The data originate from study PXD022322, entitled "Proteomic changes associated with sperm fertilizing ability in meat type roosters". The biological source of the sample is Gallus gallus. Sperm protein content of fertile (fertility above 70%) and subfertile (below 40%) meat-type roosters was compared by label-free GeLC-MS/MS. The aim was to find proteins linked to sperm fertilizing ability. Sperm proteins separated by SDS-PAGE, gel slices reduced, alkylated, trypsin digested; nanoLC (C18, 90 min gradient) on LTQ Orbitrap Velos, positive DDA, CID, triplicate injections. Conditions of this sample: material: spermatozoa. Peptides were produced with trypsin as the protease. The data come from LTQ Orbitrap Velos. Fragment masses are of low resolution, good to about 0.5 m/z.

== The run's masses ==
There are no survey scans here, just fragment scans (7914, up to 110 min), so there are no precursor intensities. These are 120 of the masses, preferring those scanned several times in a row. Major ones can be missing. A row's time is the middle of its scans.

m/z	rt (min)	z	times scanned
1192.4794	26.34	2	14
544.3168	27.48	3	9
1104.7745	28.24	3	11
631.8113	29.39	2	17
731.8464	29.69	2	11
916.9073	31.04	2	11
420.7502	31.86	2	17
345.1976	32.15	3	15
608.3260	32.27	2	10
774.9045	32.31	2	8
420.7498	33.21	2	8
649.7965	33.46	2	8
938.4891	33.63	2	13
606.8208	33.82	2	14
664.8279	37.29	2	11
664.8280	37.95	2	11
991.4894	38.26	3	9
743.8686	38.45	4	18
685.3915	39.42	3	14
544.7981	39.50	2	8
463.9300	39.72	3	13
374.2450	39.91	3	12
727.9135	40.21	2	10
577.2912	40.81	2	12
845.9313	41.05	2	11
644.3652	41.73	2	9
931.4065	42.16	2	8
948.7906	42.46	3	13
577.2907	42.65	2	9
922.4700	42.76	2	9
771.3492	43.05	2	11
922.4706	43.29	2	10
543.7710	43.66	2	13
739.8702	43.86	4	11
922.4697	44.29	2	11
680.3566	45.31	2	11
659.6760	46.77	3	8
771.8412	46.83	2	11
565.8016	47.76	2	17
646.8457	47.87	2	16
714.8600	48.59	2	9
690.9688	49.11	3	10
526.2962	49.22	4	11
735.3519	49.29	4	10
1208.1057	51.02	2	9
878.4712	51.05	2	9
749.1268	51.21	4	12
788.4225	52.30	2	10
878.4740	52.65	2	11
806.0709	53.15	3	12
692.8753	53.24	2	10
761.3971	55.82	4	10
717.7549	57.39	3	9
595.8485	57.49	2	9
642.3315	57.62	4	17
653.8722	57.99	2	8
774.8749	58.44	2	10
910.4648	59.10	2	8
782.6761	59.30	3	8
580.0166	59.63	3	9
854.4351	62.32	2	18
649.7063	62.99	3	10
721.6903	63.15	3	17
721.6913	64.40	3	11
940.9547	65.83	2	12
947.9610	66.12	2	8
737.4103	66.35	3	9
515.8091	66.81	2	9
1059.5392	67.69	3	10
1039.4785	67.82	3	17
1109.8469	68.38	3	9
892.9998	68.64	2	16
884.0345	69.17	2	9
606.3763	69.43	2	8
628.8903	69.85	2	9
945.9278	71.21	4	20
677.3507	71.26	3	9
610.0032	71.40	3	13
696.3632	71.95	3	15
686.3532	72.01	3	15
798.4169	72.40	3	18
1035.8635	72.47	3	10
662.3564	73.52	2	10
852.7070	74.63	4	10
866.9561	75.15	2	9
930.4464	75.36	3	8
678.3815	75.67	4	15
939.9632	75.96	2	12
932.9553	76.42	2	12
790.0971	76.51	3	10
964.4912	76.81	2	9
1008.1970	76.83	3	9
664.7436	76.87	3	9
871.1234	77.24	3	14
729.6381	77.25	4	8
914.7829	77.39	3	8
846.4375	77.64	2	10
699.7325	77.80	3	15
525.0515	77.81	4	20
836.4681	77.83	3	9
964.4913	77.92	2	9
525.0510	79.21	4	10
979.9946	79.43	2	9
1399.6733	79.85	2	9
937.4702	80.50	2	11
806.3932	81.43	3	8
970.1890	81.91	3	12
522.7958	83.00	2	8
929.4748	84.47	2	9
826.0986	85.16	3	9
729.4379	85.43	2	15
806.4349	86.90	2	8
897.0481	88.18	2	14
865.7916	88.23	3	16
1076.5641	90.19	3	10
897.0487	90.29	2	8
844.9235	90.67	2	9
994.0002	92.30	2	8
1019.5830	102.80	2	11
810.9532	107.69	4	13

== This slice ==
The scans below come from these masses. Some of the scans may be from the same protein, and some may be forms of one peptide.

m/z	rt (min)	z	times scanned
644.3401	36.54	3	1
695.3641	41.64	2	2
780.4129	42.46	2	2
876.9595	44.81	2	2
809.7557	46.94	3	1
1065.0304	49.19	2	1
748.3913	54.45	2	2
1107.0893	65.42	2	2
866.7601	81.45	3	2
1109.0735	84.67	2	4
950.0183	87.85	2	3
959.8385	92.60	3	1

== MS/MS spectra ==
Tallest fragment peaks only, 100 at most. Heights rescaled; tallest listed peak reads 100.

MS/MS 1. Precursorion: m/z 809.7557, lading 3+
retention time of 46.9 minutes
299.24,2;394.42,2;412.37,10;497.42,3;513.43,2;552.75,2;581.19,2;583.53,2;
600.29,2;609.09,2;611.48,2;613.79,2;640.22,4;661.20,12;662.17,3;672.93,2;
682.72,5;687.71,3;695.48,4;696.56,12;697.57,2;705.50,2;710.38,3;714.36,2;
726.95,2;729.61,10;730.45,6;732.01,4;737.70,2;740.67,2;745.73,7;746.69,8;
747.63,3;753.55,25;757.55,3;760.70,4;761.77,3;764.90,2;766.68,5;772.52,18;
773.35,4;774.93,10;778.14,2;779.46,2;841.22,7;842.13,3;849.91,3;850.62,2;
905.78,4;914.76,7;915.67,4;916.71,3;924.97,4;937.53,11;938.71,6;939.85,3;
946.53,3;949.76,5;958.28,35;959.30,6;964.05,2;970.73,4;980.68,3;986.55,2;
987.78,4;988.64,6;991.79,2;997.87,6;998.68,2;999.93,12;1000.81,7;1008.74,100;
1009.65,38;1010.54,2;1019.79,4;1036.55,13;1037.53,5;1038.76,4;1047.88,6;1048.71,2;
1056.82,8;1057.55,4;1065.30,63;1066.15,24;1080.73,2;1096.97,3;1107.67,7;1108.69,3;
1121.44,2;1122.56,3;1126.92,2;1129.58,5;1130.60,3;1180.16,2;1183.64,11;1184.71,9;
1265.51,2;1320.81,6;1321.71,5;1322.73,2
Top candidate: IGKITSEQLHHFVQNNFTSAR [secure]
Fragment matches: 299.24: b3, 412.37: b4, 513.43: b5, 661.20: y11^2, 695.48: y6, 696.56: b12^2, 729.61: y12^2 or b7, 772.52: y20^3, 937.53: y8, 938.71: y8 isotope, 958.28: y16^2, 970.73: b9, 999.93: y17-NH3^2 or y17-H2O^2, 1008.74: y17^2, 1036.55: y9, 1037.53: y9 isotope, 1065.30: y18^2, 1107.67: b10, 1108.69: b10 isotope, 1183.64: y10, 1184.71: y10 isotope

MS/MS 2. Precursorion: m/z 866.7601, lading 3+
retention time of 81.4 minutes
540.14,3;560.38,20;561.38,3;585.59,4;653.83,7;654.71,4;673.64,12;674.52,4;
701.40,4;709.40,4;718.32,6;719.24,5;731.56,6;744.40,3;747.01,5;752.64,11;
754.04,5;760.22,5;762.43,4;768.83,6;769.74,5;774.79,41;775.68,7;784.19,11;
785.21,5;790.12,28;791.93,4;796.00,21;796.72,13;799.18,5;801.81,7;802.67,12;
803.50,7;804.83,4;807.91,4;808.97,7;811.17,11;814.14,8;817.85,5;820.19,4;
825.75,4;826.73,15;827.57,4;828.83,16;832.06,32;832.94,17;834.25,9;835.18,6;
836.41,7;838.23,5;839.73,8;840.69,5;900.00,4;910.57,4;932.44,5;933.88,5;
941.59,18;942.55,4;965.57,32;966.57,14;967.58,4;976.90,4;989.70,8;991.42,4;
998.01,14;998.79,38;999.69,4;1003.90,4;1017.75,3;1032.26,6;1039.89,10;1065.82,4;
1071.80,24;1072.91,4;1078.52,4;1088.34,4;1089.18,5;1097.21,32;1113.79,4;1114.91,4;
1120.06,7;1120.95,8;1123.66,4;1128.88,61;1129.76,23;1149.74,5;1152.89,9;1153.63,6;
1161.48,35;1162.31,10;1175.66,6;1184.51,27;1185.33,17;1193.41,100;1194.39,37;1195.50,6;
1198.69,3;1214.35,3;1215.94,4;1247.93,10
Top candidate: NVENM[+15.9949]NFADIERAIYELGEKAR [secure]
Fragment matches: 560.38: y5, 561.38: y5 isotope, 673.64: y6, 674.52: y6 isotope, 774.79: y13^2, 796.00: y20^3, 802.67: y7, 803.50: y7 isotope, 832.06: y14^2, 965.57: y8, 966.57: y8 isotope, 998.01: y17^2, 1039.89: b18-H2O^2, 1071.80: y18^2, 1128.88: y19^2, 1149.74: y10, 1193.41: y20^2

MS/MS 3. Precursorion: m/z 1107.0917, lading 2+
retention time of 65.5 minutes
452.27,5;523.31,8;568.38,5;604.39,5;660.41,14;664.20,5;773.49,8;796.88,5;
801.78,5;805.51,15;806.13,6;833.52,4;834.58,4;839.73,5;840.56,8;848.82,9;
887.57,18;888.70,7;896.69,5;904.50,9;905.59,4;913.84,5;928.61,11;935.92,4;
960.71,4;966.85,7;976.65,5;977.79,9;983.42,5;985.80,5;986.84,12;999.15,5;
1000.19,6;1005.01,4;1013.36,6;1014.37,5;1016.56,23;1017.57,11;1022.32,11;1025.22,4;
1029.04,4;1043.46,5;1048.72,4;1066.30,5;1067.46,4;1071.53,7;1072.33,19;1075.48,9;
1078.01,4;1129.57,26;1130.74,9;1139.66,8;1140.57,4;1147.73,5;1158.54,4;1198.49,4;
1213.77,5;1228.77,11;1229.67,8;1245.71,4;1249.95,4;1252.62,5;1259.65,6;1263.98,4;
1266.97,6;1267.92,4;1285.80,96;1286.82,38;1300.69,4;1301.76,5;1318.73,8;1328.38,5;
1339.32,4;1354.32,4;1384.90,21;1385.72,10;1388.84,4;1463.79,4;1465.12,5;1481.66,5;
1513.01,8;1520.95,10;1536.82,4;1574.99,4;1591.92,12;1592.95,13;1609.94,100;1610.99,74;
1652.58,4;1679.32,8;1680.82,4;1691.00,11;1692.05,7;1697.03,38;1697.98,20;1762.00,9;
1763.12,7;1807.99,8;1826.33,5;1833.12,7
Top candidate: AVAFQSPQVGVLENLHAAAYK [secure]
Fragment matches: 452.27: y4, 523.31: y5, 604.39: b6, 660.41: y6, 773.49: y7, 805.51: y15^2, 887.57: y8, 888.70: y8 isotope, 928.61: b9, 977.79: y18-H2O^2, 986.84: y18^2, 1016.56: y9, 1017.57: y9 isotope, 1022.32: y19^2, 1129.57: y10, 1130.74: y10 isotope, 1228.77: y11, 1229.67: y11 isotope, 1285.80: y12, 1286.82: y12 isotope, 1384.90: y13, 1385.72: y13 isotope, 1513.01: y14, 1536.82: b15-NH3, 1591.92: y15-H2O, 1609.94: y15, 1610.99: y15 isotope, 1691.00: b16, 1692.05: b16 isotope, 1697.03: y16, 1697.98: y16 isotope, 1762.00: b17, 1763.12: b17 isotope, 1807.99: y17-NH3, 1833.12: b18

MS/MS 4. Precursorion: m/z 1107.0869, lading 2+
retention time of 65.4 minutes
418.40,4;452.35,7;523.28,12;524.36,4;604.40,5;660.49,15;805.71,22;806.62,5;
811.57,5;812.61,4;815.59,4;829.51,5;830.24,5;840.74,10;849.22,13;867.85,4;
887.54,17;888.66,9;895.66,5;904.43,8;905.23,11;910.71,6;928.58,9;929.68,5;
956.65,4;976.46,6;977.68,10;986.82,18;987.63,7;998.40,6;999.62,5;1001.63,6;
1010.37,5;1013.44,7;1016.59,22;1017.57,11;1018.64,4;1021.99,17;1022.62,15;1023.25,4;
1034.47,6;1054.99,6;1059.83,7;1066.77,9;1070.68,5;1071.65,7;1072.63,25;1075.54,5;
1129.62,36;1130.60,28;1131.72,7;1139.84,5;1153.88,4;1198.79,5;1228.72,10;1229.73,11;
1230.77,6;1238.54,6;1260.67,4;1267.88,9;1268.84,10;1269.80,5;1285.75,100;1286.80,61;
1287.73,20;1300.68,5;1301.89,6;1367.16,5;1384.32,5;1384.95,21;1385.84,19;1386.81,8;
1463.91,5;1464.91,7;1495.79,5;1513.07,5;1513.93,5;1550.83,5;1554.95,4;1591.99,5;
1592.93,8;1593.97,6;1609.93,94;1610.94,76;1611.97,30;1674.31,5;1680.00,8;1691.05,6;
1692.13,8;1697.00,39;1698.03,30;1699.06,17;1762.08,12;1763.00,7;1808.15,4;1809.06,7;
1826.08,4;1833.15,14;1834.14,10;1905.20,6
The same precursor as scan 3 and at about the same time. Shared peaks include scan 3's y11, y12, y13, y15, y15^2, y16, y18^2 and y19^2.
Top candidate: AVAFQSPQVGVLENLHAAAYK [secure]
Fragment matches: 452.35: y4, 523.28: y5, 524.36: y5 isotope, 604.40: b6, 660.49: y6, 805.71: y15^2, 811.57: b8-H2O, 829.51: b8, 849.22: y16^2, 887.54: y8, 888.66: y8 isotope, 928.58: b9, 929.68: b9 isotope, 977.68: y18-H2O^2, 986.82: y18^2, 1016.59: y9, 1017.57: y9 isotope, 1021.99: y19^2, 1071.65: y20^2, 1129.62: y10, 1130.60: y10 isotope, 1228.72: y11, 1285.75: y12, 1286.80: y12 isotope, 1384.95: y13, 1385.84: y13 isotope, 1495.79: y14-NH3, 1591.99: y15-H2O, 1592.93: y15-NH3, 1593.97: y15-NH3 isotope, 1609.93: y15, 1610.94: y15 isotope, 1680.00: y16-NH3, 1691.05: b16, 1697.00: y16, 1698.03: y16 isotope, 1762.08: b17, 1763.00: b17 isotope, 1833.15: b18, 1834.14: b18 isotope

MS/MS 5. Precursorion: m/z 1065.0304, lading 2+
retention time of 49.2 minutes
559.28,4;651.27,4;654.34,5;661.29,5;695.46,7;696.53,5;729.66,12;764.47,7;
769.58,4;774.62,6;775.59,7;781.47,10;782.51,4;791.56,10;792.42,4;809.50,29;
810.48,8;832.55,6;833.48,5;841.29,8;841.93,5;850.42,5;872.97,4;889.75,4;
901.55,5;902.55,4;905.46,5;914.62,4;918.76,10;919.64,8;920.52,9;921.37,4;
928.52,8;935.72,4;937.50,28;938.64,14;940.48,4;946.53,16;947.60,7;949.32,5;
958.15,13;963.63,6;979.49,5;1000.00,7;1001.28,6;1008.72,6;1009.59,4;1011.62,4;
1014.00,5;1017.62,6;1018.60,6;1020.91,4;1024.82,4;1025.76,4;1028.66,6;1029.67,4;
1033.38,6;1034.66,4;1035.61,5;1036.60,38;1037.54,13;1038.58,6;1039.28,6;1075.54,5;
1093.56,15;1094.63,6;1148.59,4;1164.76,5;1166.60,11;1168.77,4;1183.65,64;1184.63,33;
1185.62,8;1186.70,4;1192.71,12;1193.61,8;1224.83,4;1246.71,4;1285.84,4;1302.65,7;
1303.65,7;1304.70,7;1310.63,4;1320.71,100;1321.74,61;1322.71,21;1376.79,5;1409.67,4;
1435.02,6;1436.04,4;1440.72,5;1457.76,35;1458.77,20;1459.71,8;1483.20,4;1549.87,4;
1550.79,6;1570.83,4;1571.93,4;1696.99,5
Against scan 1, this peptide measures about 298.20 Da lighter. Shared peaks include that scan's y6, y8, y9, y10 and y16^2.
Top candidate: ITSEQLHHFVQNNFTSAR [secure]
Fragment matches: 559.28: b5, 654.34: b6-H2O, 695.46: y6, 729.66: y12^2, 781.47: a7, 791.56: b7-H2O, 809.50: y7 or b7, 920.52: y8-NH3, 921.37: y8-NH3 isotope, 928.52: b8-H2O, 937.50: y8, 938.64: y8 isotope, 946.53: b8, 947.60: b8 isotope, 958.15: y16^2, 1018.60: y9-H2O, 1036.60: y9, 1037.54: y9 isotope, 1075.54: b9-H2O, 1093.56: b9, 1094.63: b9 isotope, 1166.60: y10-NH3, 1183.65: y10, 1184.63: y10 isotope, 1192.71: b10, 1193.61: b10 isotope, 1320.71: y11, 1321.74: y11 isotope, 1440.72: y12-NH3, 1457.76: y12, 1458.77: y12 isotope, 1570.83: y13, 1571.93: y13 isotope

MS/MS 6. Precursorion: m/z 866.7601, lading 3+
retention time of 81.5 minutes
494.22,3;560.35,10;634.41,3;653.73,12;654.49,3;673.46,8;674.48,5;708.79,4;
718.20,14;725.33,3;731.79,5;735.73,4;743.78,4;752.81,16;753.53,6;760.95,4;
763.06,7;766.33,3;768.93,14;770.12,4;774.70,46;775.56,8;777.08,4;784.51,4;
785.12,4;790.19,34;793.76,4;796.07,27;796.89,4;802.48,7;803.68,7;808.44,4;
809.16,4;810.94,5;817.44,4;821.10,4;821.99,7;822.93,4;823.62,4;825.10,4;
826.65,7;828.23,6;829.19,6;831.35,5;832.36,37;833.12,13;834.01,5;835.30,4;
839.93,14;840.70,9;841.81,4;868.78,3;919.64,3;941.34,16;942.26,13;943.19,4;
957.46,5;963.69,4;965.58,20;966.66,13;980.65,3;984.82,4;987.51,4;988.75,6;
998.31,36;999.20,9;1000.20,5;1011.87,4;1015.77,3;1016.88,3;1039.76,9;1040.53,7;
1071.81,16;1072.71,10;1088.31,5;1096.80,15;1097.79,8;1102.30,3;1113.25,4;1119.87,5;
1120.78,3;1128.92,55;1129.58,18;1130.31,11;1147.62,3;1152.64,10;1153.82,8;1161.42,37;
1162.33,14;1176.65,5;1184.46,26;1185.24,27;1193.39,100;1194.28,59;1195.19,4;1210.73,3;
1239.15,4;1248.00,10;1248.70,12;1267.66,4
Same precursor as scan 2 and at about the same time. The peaks in common include scan 2's y8, y13^2, y14^2, y17^2, y18^2, y19^2, y20^2 and y20^3.
Top candidate: NVENM[+15.9949]NFADIERAIYELGEKAR [secure]
Fragment matches: 560.35: y5, 653.73: y11^2, 673.46: y6, 718.20: b6 or y12^2, 774.70: y13^2, 796.07: y20^3, 802.48: y7, 832.36: y14^2, 941.34: y16^2, 965.58: y8, 966.66: y8 isotope, 998.31: y17^2, 1039.76: b18-H2O^2, 1071.81: y18^2, 1128.92: y19^2, 1193.39: y20^2

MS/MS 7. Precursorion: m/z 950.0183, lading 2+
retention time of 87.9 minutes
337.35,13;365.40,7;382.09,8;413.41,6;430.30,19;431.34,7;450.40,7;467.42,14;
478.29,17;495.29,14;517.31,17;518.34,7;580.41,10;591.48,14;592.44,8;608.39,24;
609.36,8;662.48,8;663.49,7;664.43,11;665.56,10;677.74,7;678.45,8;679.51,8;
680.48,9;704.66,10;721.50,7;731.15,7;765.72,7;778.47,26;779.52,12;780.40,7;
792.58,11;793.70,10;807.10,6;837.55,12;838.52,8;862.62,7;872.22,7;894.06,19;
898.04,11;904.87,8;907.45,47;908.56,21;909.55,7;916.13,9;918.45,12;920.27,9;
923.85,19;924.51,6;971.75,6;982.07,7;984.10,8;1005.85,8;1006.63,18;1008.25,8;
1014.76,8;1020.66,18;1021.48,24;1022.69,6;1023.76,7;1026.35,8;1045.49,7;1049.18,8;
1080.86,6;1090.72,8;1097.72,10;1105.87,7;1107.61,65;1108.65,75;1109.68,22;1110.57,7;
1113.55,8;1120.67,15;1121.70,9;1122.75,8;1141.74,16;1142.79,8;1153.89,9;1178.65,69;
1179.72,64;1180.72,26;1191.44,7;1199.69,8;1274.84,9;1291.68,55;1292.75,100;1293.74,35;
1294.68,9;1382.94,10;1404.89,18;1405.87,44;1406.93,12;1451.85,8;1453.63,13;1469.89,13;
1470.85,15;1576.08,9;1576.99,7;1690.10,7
Top candidate: LPNGLIIASLENFSPASR [secure]
Fragment matches: 430.30: y4, 431.34: y4 isotope, 467.42: a5, 478.29: b5-NH3, 495.29: b5, 517.31: y5, 518.34: y5 isotope, 580.41: a6, 591.48: b6-NH3, 608.39: b6, 609.36: b6 isotope, 664.43: y6, 721.50: b7, 778.47: y7, 779.52: y7 isotope, 792.58: b8, 862.62: b9-NH3, 907.45: y8, 908.56: y8 isotope, 1020.66: y9, 1107.61: y10, 1178.65: y11, 1179.72: y11 isotope, 1291.68: y12, 1382.94: b13, 1404.89: y13, 1451.85: b14-H2O, 1469.89: b14, 1470.85: b14 isotope

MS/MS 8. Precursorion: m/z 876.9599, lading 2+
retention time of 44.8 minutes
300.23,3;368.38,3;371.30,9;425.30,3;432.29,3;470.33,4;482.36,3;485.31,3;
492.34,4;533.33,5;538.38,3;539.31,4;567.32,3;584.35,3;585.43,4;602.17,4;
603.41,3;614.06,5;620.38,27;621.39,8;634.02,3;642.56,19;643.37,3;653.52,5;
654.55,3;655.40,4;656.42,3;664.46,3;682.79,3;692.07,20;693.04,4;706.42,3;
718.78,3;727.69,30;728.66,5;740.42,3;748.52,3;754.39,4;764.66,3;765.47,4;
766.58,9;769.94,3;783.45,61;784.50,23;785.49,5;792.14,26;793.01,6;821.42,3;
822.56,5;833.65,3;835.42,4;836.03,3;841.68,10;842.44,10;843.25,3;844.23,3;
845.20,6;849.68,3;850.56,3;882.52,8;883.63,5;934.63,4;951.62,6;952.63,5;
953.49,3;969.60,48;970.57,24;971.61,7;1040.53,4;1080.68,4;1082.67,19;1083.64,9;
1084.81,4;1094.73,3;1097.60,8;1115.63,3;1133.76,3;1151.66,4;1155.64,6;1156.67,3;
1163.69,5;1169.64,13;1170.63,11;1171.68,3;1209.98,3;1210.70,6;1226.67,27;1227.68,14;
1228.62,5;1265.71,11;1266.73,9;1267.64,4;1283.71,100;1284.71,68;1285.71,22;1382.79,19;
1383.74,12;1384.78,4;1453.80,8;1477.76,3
Top candidate: GIEAVGGSLSVYSTREK [secure]
Fragment matches: 300.23: b3, 371.30: b4, 432.29: y3, 470.33: b5, 485.31: y8^2, 533.33: y4, 584.35: b7, 620.38: y5, 621.39: y5 isotope, 642.56: y12^2, 692.07: y13^2, 727.69: y14^2, 765.47: y6-H2O, 783.45: y6, 784.50: b9, 785.49: b9 isotope, 792.14: y15^2, 882.52: y7, 883.63: y7 isotope, 951.62: y8-H2O, 969.60: y8, 970.57: b11, 971.61: b11 isotope, 1082.67: y9, 1083.64: y9 isotope, 1115.63: b12-H2O, 1133.76: b12, 1151.66: y10-H2O, 1169.64: y10, 1170.63: y10 isotope, 1226.67: y11, 1227.68: y11 isotope, 1265.71: y12-H2O, 1283.71: y12, 1284.71: y12 isotope, 1382.79: y13, 1383.74: y13 isotope, 1453.80: y14, 1477.76: b15

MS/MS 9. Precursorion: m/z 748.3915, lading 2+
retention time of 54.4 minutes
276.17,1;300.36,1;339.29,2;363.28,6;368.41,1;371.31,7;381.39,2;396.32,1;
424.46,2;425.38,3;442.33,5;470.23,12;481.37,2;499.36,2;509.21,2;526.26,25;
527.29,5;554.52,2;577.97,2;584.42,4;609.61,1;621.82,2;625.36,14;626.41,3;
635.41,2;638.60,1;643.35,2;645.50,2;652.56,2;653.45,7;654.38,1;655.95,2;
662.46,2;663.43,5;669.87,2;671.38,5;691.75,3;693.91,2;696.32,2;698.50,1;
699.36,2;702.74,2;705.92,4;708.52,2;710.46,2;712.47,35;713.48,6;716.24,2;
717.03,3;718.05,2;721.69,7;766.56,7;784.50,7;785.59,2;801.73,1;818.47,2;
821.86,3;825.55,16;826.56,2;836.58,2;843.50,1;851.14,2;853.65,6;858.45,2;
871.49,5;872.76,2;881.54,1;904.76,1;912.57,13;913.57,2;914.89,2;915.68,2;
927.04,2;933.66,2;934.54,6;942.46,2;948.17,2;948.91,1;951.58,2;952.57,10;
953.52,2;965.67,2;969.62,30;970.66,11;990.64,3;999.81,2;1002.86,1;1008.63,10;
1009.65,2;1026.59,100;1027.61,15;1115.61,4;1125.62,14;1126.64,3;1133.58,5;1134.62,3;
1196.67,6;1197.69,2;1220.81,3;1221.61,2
Compared with scan 8, the neutral mass is about 257.14 Da lighter. Recurring here: that scan's b4, b5, b7, b9 and b12. Shifted by that mass: scan 8's b15 to 1220.81 (b13 here), y5 to 363.28 (y3 here), y6 to 526.26 (y4 here), y7 to 625.36 (y5 here), y8 to 712.47 (y6 here).
Top candidate: GIEAVGGSLSVYSTR [secure]
Fragment matches: 363.28: y3, 371.31: b4, 442.33: a5, 470.23: b5, 499.36: a6, 526.26: y4, 584.42: b7, 625.36: y5, 626.41: y5 isotope, 653.45: b8-H2O, 654.38: b8-H2O isotope, 663.43: y13^2, 671.38: b8, 712.47: y6, 713.48: y6 isotope, 766.56: b9-H2O, 784.50: b9, 785.59: b9 isotope, 825.55: y7, 826.56: y7 isotope, 853.65: b10-H2O, 871.49: b10, 912.57: y8, 913.57: y8 isotope, 952.57: b11-H2O or y9-NH3, 969.62: y9, 1008.63: y10-H2O, 1026.59: y10, 1027.61: y10 isotope, 1115.61: b12-H2O, 1125.62: y11, 1126.64: y11 isotope, 1133.58: b12, 1134.62: b12 isotope, 1196.67: y12, 1197.69: y12 isotope, 1220.81: b13

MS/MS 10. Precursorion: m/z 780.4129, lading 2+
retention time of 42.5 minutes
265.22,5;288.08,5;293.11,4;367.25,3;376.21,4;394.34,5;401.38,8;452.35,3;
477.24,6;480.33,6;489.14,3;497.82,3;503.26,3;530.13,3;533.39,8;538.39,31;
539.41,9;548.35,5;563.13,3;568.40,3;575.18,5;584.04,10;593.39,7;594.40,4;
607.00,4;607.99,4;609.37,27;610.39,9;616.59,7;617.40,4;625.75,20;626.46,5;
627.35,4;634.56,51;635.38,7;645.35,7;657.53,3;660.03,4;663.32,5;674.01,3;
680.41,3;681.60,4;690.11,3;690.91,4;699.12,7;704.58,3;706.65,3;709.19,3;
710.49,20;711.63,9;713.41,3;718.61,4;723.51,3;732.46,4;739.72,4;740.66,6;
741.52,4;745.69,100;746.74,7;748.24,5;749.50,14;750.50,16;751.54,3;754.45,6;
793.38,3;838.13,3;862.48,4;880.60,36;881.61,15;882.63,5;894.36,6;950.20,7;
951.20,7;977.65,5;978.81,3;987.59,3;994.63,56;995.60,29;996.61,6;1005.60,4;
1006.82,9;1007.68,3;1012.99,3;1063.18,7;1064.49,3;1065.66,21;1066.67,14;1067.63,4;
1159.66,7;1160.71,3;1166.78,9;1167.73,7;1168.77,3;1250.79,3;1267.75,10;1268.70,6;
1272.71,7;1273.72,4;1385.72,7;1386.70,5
Top candidate: YETTANLGTAHLLR [secure]
Fragment matches: 265.22: a2, 293.11: b2, 376.21: b3-H2O, 394.34: b3, 401.38: y3, 477.24: b4-H2O, 538.39: y4, 539.41: y4 isotope, 548.35: b5-H2O, 584.04: y11^2, 609.37: y5, 610.39: y5 isotope, 634.56: y12^2, 663.32: b6-NH3, 680.41: b6, 710.49: y6, 711.63: y6 isotope, 749.50: y7-H2O, 750.50: y7-NH3, 751.54: y7-NH3 isotope, 793.38: b7, 880.60: y8, 881.61: y8 isotope, 977.65: y9-NH3, 978.81: y9-NH3 isotope, 994.63: y9, 995.60: y9 isotope, 1065.66: y10, 1066.67: y10 isotope, 1159.66: b11, 1160.71: b11 isotope, 1166.78: y11, 1167.73: y11 isotope, 1267.75: y12, 1268.70: y12 isotope, 1272.71: b12, 1273.72: b12 isotope, 1385.72: b13, 1386.70: b13 isotope

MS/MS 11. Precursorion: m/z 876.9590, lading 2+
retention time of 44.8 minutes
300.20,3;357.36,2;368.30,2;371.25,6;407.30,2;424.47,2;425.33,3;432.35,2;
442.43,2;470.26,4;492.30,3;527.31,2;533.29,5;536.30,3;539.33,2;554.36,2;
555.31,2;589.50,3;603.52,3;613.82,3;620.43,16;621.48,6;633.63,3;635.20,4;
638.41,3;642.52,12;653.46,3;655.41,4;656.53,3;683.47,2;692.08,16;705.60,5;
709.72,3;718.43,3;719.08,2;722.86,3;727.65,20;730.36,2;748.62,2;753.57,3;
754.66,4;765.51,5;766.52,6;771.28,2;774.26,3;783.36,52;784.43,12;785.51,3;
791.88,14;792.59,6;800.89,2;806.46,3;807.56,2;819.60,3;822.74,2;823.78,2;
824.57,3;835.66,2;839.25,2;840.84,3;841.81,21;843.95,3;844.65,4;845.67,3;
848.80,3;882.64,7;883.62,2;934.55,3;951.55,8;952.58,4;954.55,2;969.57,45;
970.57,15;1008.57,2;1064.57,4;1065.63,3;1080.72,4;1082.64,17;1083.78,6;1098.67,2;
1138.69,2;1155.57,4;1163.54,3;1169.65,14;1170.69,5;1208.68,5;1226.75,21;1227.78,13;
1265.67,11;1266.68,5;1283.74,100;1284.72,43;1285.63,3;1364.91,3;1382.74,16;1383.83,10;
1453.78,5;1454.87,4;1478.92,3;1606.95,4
The same precursor as scan 8 and at about the same time. Shared peaks include that scan's y11, y12, y12^2, y13, y13^2, y14, y14^2 and y15^2.
Top candidate: GIEAVGGSLSVYSTREK [secure]
Fragment matches: 300.20: b3, 371.25: b4, 432.35: y3, 470.26: b5, 527.31: b6, 533.29: y4, 620.43: y5, 621.48: y5 isotope, 642.52: y12^2, 653.46: b8-H2O, 692.08: y13^2, 727.65: y14^2, 765.51: y6-H2O, 783.36: y6, 791.88: y15^2, 882.64: y7, 883.62: y7 isotope, 951.55: y8-H2O, 969.57: y8, 1064.57: y9-H2O, 1082.64: y9, 1083.78: y9 isotope, 1169.65: y10, 1170.69: y10 isotope, 1208.68: y11-H2O, 1226.75: y11, 1227.78: y11 isotope, 1265.67: y12-H2O, 1283.74: y12, 1284.72: y12 isotope, 1382.74: y13, 1383.83: y13 isotope, 1453.78: y14, 1454.87: y14 isotope, 1606.95: b16

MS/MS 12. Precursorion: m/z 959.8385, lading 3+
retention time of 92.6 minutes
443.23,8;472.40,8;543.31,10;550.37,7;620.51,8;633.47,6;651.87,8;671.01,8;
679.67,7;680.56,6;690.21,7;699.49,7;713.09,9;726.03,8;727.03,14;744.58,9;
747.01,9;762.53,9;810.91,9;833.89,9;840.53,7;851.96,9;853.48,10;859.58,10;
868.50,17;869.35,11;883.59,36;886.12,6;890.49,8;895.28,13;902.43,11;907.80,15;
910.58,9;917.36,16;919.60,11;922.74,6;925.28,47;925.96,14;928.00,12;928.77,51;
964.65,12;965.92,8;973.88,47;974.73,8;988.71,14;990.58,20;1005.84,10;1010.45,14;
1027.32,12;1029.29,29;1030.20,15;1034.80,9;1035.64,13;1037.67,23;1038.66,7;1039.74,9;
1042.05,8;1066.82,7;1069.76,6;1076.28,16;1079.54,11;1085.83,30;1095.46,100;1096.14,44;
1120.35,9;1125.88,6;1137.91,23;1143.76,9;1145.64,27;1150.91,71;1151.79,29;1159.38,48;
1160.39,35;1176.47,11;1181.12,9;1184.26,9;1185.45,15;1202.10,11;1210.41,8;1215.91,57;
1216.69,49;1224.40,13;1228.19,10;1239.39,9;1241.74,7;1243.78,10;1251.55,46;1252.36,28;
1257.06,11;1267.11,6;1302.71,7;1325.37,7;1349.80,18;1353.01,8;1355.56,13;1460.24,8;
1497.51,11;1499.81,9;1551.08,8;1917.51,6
Top candidate: ASAFALQDQPIVNAVIDDTTKEIVYR [secure]
Fragment matches: 543.31: b6-H2O, 550.37: y4, 620.51: y10^2, 859.58: y15-H2O^2, 868.50: y15^2 or b17-H2O^2, 883.59: y23^3, 890.49: y7-H2O, 925.28: y16^2, 925.96: b18-H2O^2, 964.65: y17-H2O^2, 973.88: y17^2, 1037.67: y18^2, 1095.46: y19^2, 1159.38: y20^2, 1215.91: y21^2, 1239.39: y10, 1241.74: b12, 1251.55: y22^2, 1355.56: b13

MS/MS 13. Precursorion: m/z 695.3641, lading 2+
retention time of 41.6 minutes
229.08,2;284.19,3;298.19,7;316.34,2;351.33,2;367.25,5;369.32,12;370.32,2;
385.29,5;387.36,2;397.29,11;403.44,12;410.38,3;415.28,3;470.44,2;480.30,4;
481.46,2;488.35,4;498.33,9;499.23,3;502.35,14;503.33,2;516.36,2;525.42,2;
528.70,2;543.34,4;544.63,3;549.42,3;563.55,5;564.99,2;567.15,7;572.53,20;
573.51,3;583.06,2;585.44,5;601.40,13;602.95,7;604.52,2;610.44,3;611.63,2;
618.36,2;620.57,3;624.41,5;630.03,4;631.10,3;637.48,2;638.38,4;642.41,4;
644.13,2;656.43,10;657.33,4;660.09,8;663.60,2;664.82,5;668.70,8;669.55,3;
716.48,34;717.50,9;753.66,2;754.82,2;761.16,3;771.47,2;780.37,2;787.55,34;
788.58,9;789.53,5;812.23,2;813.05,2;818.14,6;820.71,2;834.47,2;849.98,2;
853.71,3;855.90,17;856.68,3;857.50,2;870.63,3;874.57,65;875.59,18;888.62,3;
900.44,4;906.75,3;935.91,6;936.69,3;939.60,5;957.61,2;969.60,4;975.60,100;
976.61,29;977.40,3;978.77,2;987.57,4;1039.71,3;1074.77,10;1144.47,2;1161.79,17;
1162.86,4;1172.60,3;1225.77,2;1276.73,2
Top candidate: IDSVTSADVVNAAK [secure]
Fragment matches: 298.19: b3-H2O, 316.34: b3, 387.36: a4, 397.29: b4-H2O, 403.44: y4, 415.28: b4, 498.33: b5-H2O, 499.23: b5-H2O isotope, 502.35: y5, 503.33: y5 isotope, 516.36: b5, 572.53: y12-H2O^2, 585.44: b6-H2O, 601.40: y6, 656.43: b7-H2O, 657.33: b7-H2O isotope, 716.48: y7, 717.50: y7 isotope, 771.47: b8-H2O, 787.55: y8, 788.58: y8 isotope, 874.57: y9, 875.59: y9 isotope, 888.62: b9, 957.61: y10-H2O, 969.60: b10-H2O, 975.60: y10, 976.61: y10 isotope, 987.57: b10, 1074.77: y11, 1161.79: y12, 1162.86: y12 isotope, 1172.60: b12, 1225.77: b13-H2O, 1276.73: y13

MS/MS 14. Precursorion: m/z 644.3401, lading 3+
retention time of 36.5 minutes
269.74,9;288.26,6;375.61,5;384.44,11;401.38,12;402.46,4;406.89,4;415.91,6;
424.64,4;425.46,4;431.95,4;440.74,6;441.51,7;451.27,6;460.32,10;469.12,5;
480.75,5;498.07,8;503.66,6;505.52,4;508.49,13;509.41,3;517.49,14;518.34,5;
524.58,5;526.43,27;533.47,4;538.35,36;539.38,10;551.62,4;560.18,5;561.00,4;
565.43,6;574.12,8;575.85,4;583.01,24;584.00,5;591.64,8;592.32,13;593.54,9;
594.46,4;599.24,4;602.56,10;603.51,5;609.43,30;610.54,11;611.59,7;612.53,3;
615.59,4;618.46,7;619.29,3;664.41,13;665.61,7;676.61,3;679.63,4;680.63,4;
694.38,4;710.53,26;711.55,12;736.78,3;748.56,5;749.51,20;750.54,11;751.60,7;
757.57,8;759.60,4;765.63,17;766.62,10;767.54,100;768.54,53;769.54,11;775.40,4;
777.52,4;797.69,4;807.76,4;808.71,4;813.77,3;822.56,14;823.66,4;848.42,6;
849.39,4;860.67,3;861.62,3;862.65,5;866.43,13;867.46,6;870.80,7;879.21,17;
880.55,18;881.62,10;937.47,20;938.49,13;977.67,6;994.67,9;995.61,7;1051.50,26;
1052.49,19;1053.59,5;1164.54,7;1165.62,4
Compared with scan 10, this peptide measures about 371.19 Da heavier. Shared peaks include that scan's y3, y4, y5, y6, y8 and y9. Shifted by that mass: scan 10's b2 to 664.41 (b6 here), b6 to 1051.50 (b10 here), b7 to 1164.54 (b11 here).
Top candidate: AGSRYETTANLGTAHLLR [secure]
Fragment matches: 269.74: y4^2, 288.26: y2, 401.38: y3, 402.46: y3 isotope, 460.32: b9-H2O^2 or y13-H2O^3, 517.49: b10-H2O^2, 526.43: b10^2, 533.47: y10^2, 538.35: y4, 539.38: y4 isotope, 583.01: b11^2, 592.32: y5-NH3, 602.56: b12-H2O^2, 609.43: y5, 610.54: y5 isotope, 664.41: b6, 710.53: y6, 711.55: y6 isotope, 749.51: y7-H2O, 750.54: y7-H2O isotope, 767.54: y7, 768.54: y7 isotope, 822.56: b16^2, 848.42: b8-H2O, 866.43: b8, 867.46: b8 isotope, 879.21: b17^2, 880.55: y8, 881.62: y8 isotope, 937.47: b9, 938.49: b9 isotope, 994.67: y9, 995.61: y9 isotope, 1051.50: b10, 1052.49: b10 isotope, 1164.54: b11, 1165.62: b11 isotope

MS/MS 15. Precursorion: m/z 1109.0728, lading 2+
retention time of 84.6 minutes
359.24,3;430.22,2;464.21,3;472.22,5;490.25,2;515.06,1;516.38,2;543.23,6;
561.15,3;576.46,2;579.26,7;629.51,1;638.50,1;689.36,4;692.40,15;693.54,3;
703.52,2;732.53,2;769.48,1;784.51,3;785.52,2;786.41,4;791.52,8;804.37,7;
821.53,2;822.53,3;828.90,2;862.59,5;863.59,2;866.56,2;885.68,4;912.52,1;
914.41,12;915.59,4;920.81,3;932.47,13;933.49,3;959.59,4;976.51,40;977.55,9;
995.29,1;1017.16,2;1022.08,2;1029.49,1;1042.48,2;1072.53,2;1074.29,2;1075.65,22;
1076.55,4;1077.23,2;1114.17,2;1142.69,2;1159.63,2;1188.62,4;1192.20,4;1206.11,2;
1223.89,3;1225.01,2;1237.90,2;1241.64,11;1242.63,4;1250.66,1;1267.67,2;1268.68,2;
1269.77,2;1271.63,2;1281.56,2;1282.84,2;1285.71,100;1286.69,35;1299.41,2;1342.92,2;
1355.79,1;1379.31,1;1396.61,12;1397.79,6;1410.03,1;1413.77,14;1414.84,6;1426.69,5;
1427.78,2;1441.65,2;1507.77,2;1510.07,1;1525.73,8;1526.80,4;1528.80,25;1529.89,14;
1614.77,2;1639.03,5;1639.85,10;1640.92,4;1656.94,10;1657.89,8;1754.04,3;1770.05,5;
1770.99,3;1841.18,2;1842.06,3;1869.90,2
Against scan 12, this peptide measures about 660.36 Da lighter. The peaks in common include scan 12's b12. Moved by the same mass, divided by the ion's charge: scan 12's y10 to 579.26 (y5 here), y21^2 to 885.68 (y16^2 here).
Top candidate: ASAFALQDQPIVNAVIDDTTK [secure]
Fragment matches: 359.24: b4-H2O, 430.22: b5-H2O, 464.21: y4, 543.23: b6-H2O, 579.26: y5, 689.36: b7, 692.40: y6, 693.54: y6 isotope, 786.41: b8-H2O, 791.52: y7, 804.37: b8, 862.59: y8, 863.59: y8 isotope, 885.68: y16^2, 914.41: b9-H2O, 915.59: b9-H2O isotope, 932.47: b9, 933.49: b9 isotope, 976.51: y9, 977.55: y9 isotope, 1029.49: b10, 1075.65: y10, 1076.55: y10 isotope, 1188.62: y11, 1241.64: b12, 1242.63: b12 isotope, 1267.67: y12-H2O, 1285.71: y12, 1286.69: y12 isotope, 1413.77: y13, 1414.84: y13 isotope, 1426.69: b14, 1427.78: b14 isotope, 1525.73: b15, 1526.80: b15 isotope, 1528.80: y14, 1529.89: y14 isotope, 1639.03: b16, 1639.85: y15-NH3, 1640.92: y15-NH3 isotope, 1656.94: y15, 1657.89: y15 isotope, 1754.04: b17, 1770.05: y16, 1770.99: y16 isotope

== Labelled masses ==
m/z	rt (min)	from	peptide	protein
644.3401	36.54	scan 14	AGSRYETTANLGTAHLLR	UQCRC2
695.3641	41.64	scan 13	IDSVTSADVVNAAK	UQCRC2
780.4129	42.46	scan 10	YETTANLGTAHLLR	UQCRC2
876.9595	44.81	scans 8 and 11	GIEAVGGSLSVYSTREK	UQCRC2
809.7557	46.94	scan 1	IGKITSEQLHHFVQNNFTSAR	UQCRC2
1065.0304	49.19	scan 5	ITSEQLHHFVQNNFTSAR	UQCRC2
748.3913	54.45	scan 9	GIEAVGGSLSVYSTR	UQCRC2
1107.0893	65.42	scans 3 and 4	AVAFQSPQVGVLENLHAAAYK	UQCRC2
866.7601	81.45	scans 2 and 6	NVENM[+15.9949]NFADIERAIYELGEKAR	DLST
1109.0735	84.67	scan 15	ASAFALQDQPIVNAVIDDTTK	DLST
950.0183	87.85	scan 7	LPNGLIIASLENFSPASR	UQCRC2
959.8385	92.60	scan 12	ASAFALQDQPIVNAVIDDTTKEIVYR	DLST

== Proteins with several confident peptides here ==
- Scans 1, 3, 4, 5, 7, 8, 9, 10, 11, 13 and 14: 9 peptides of Cytochrome b-c1 complex subunit 2, mitochondrial (UQCRC2, A0A8V0YZL1). These scans cover residues 80-97, 104-121, 139-155, 200-220, 234-254 and 453-466 of its 490 residues.
- Scans 2, 6, 12 and 15: 3 peptides of Dihydrolipoyllysine-residue succinyltransferase component of 2-oxoglutarate dehydrogenase complex, mitochondrial (DLST, A0A1D5PQV3). These scans cover residues 308-333 and 355-376 of its 474 residues.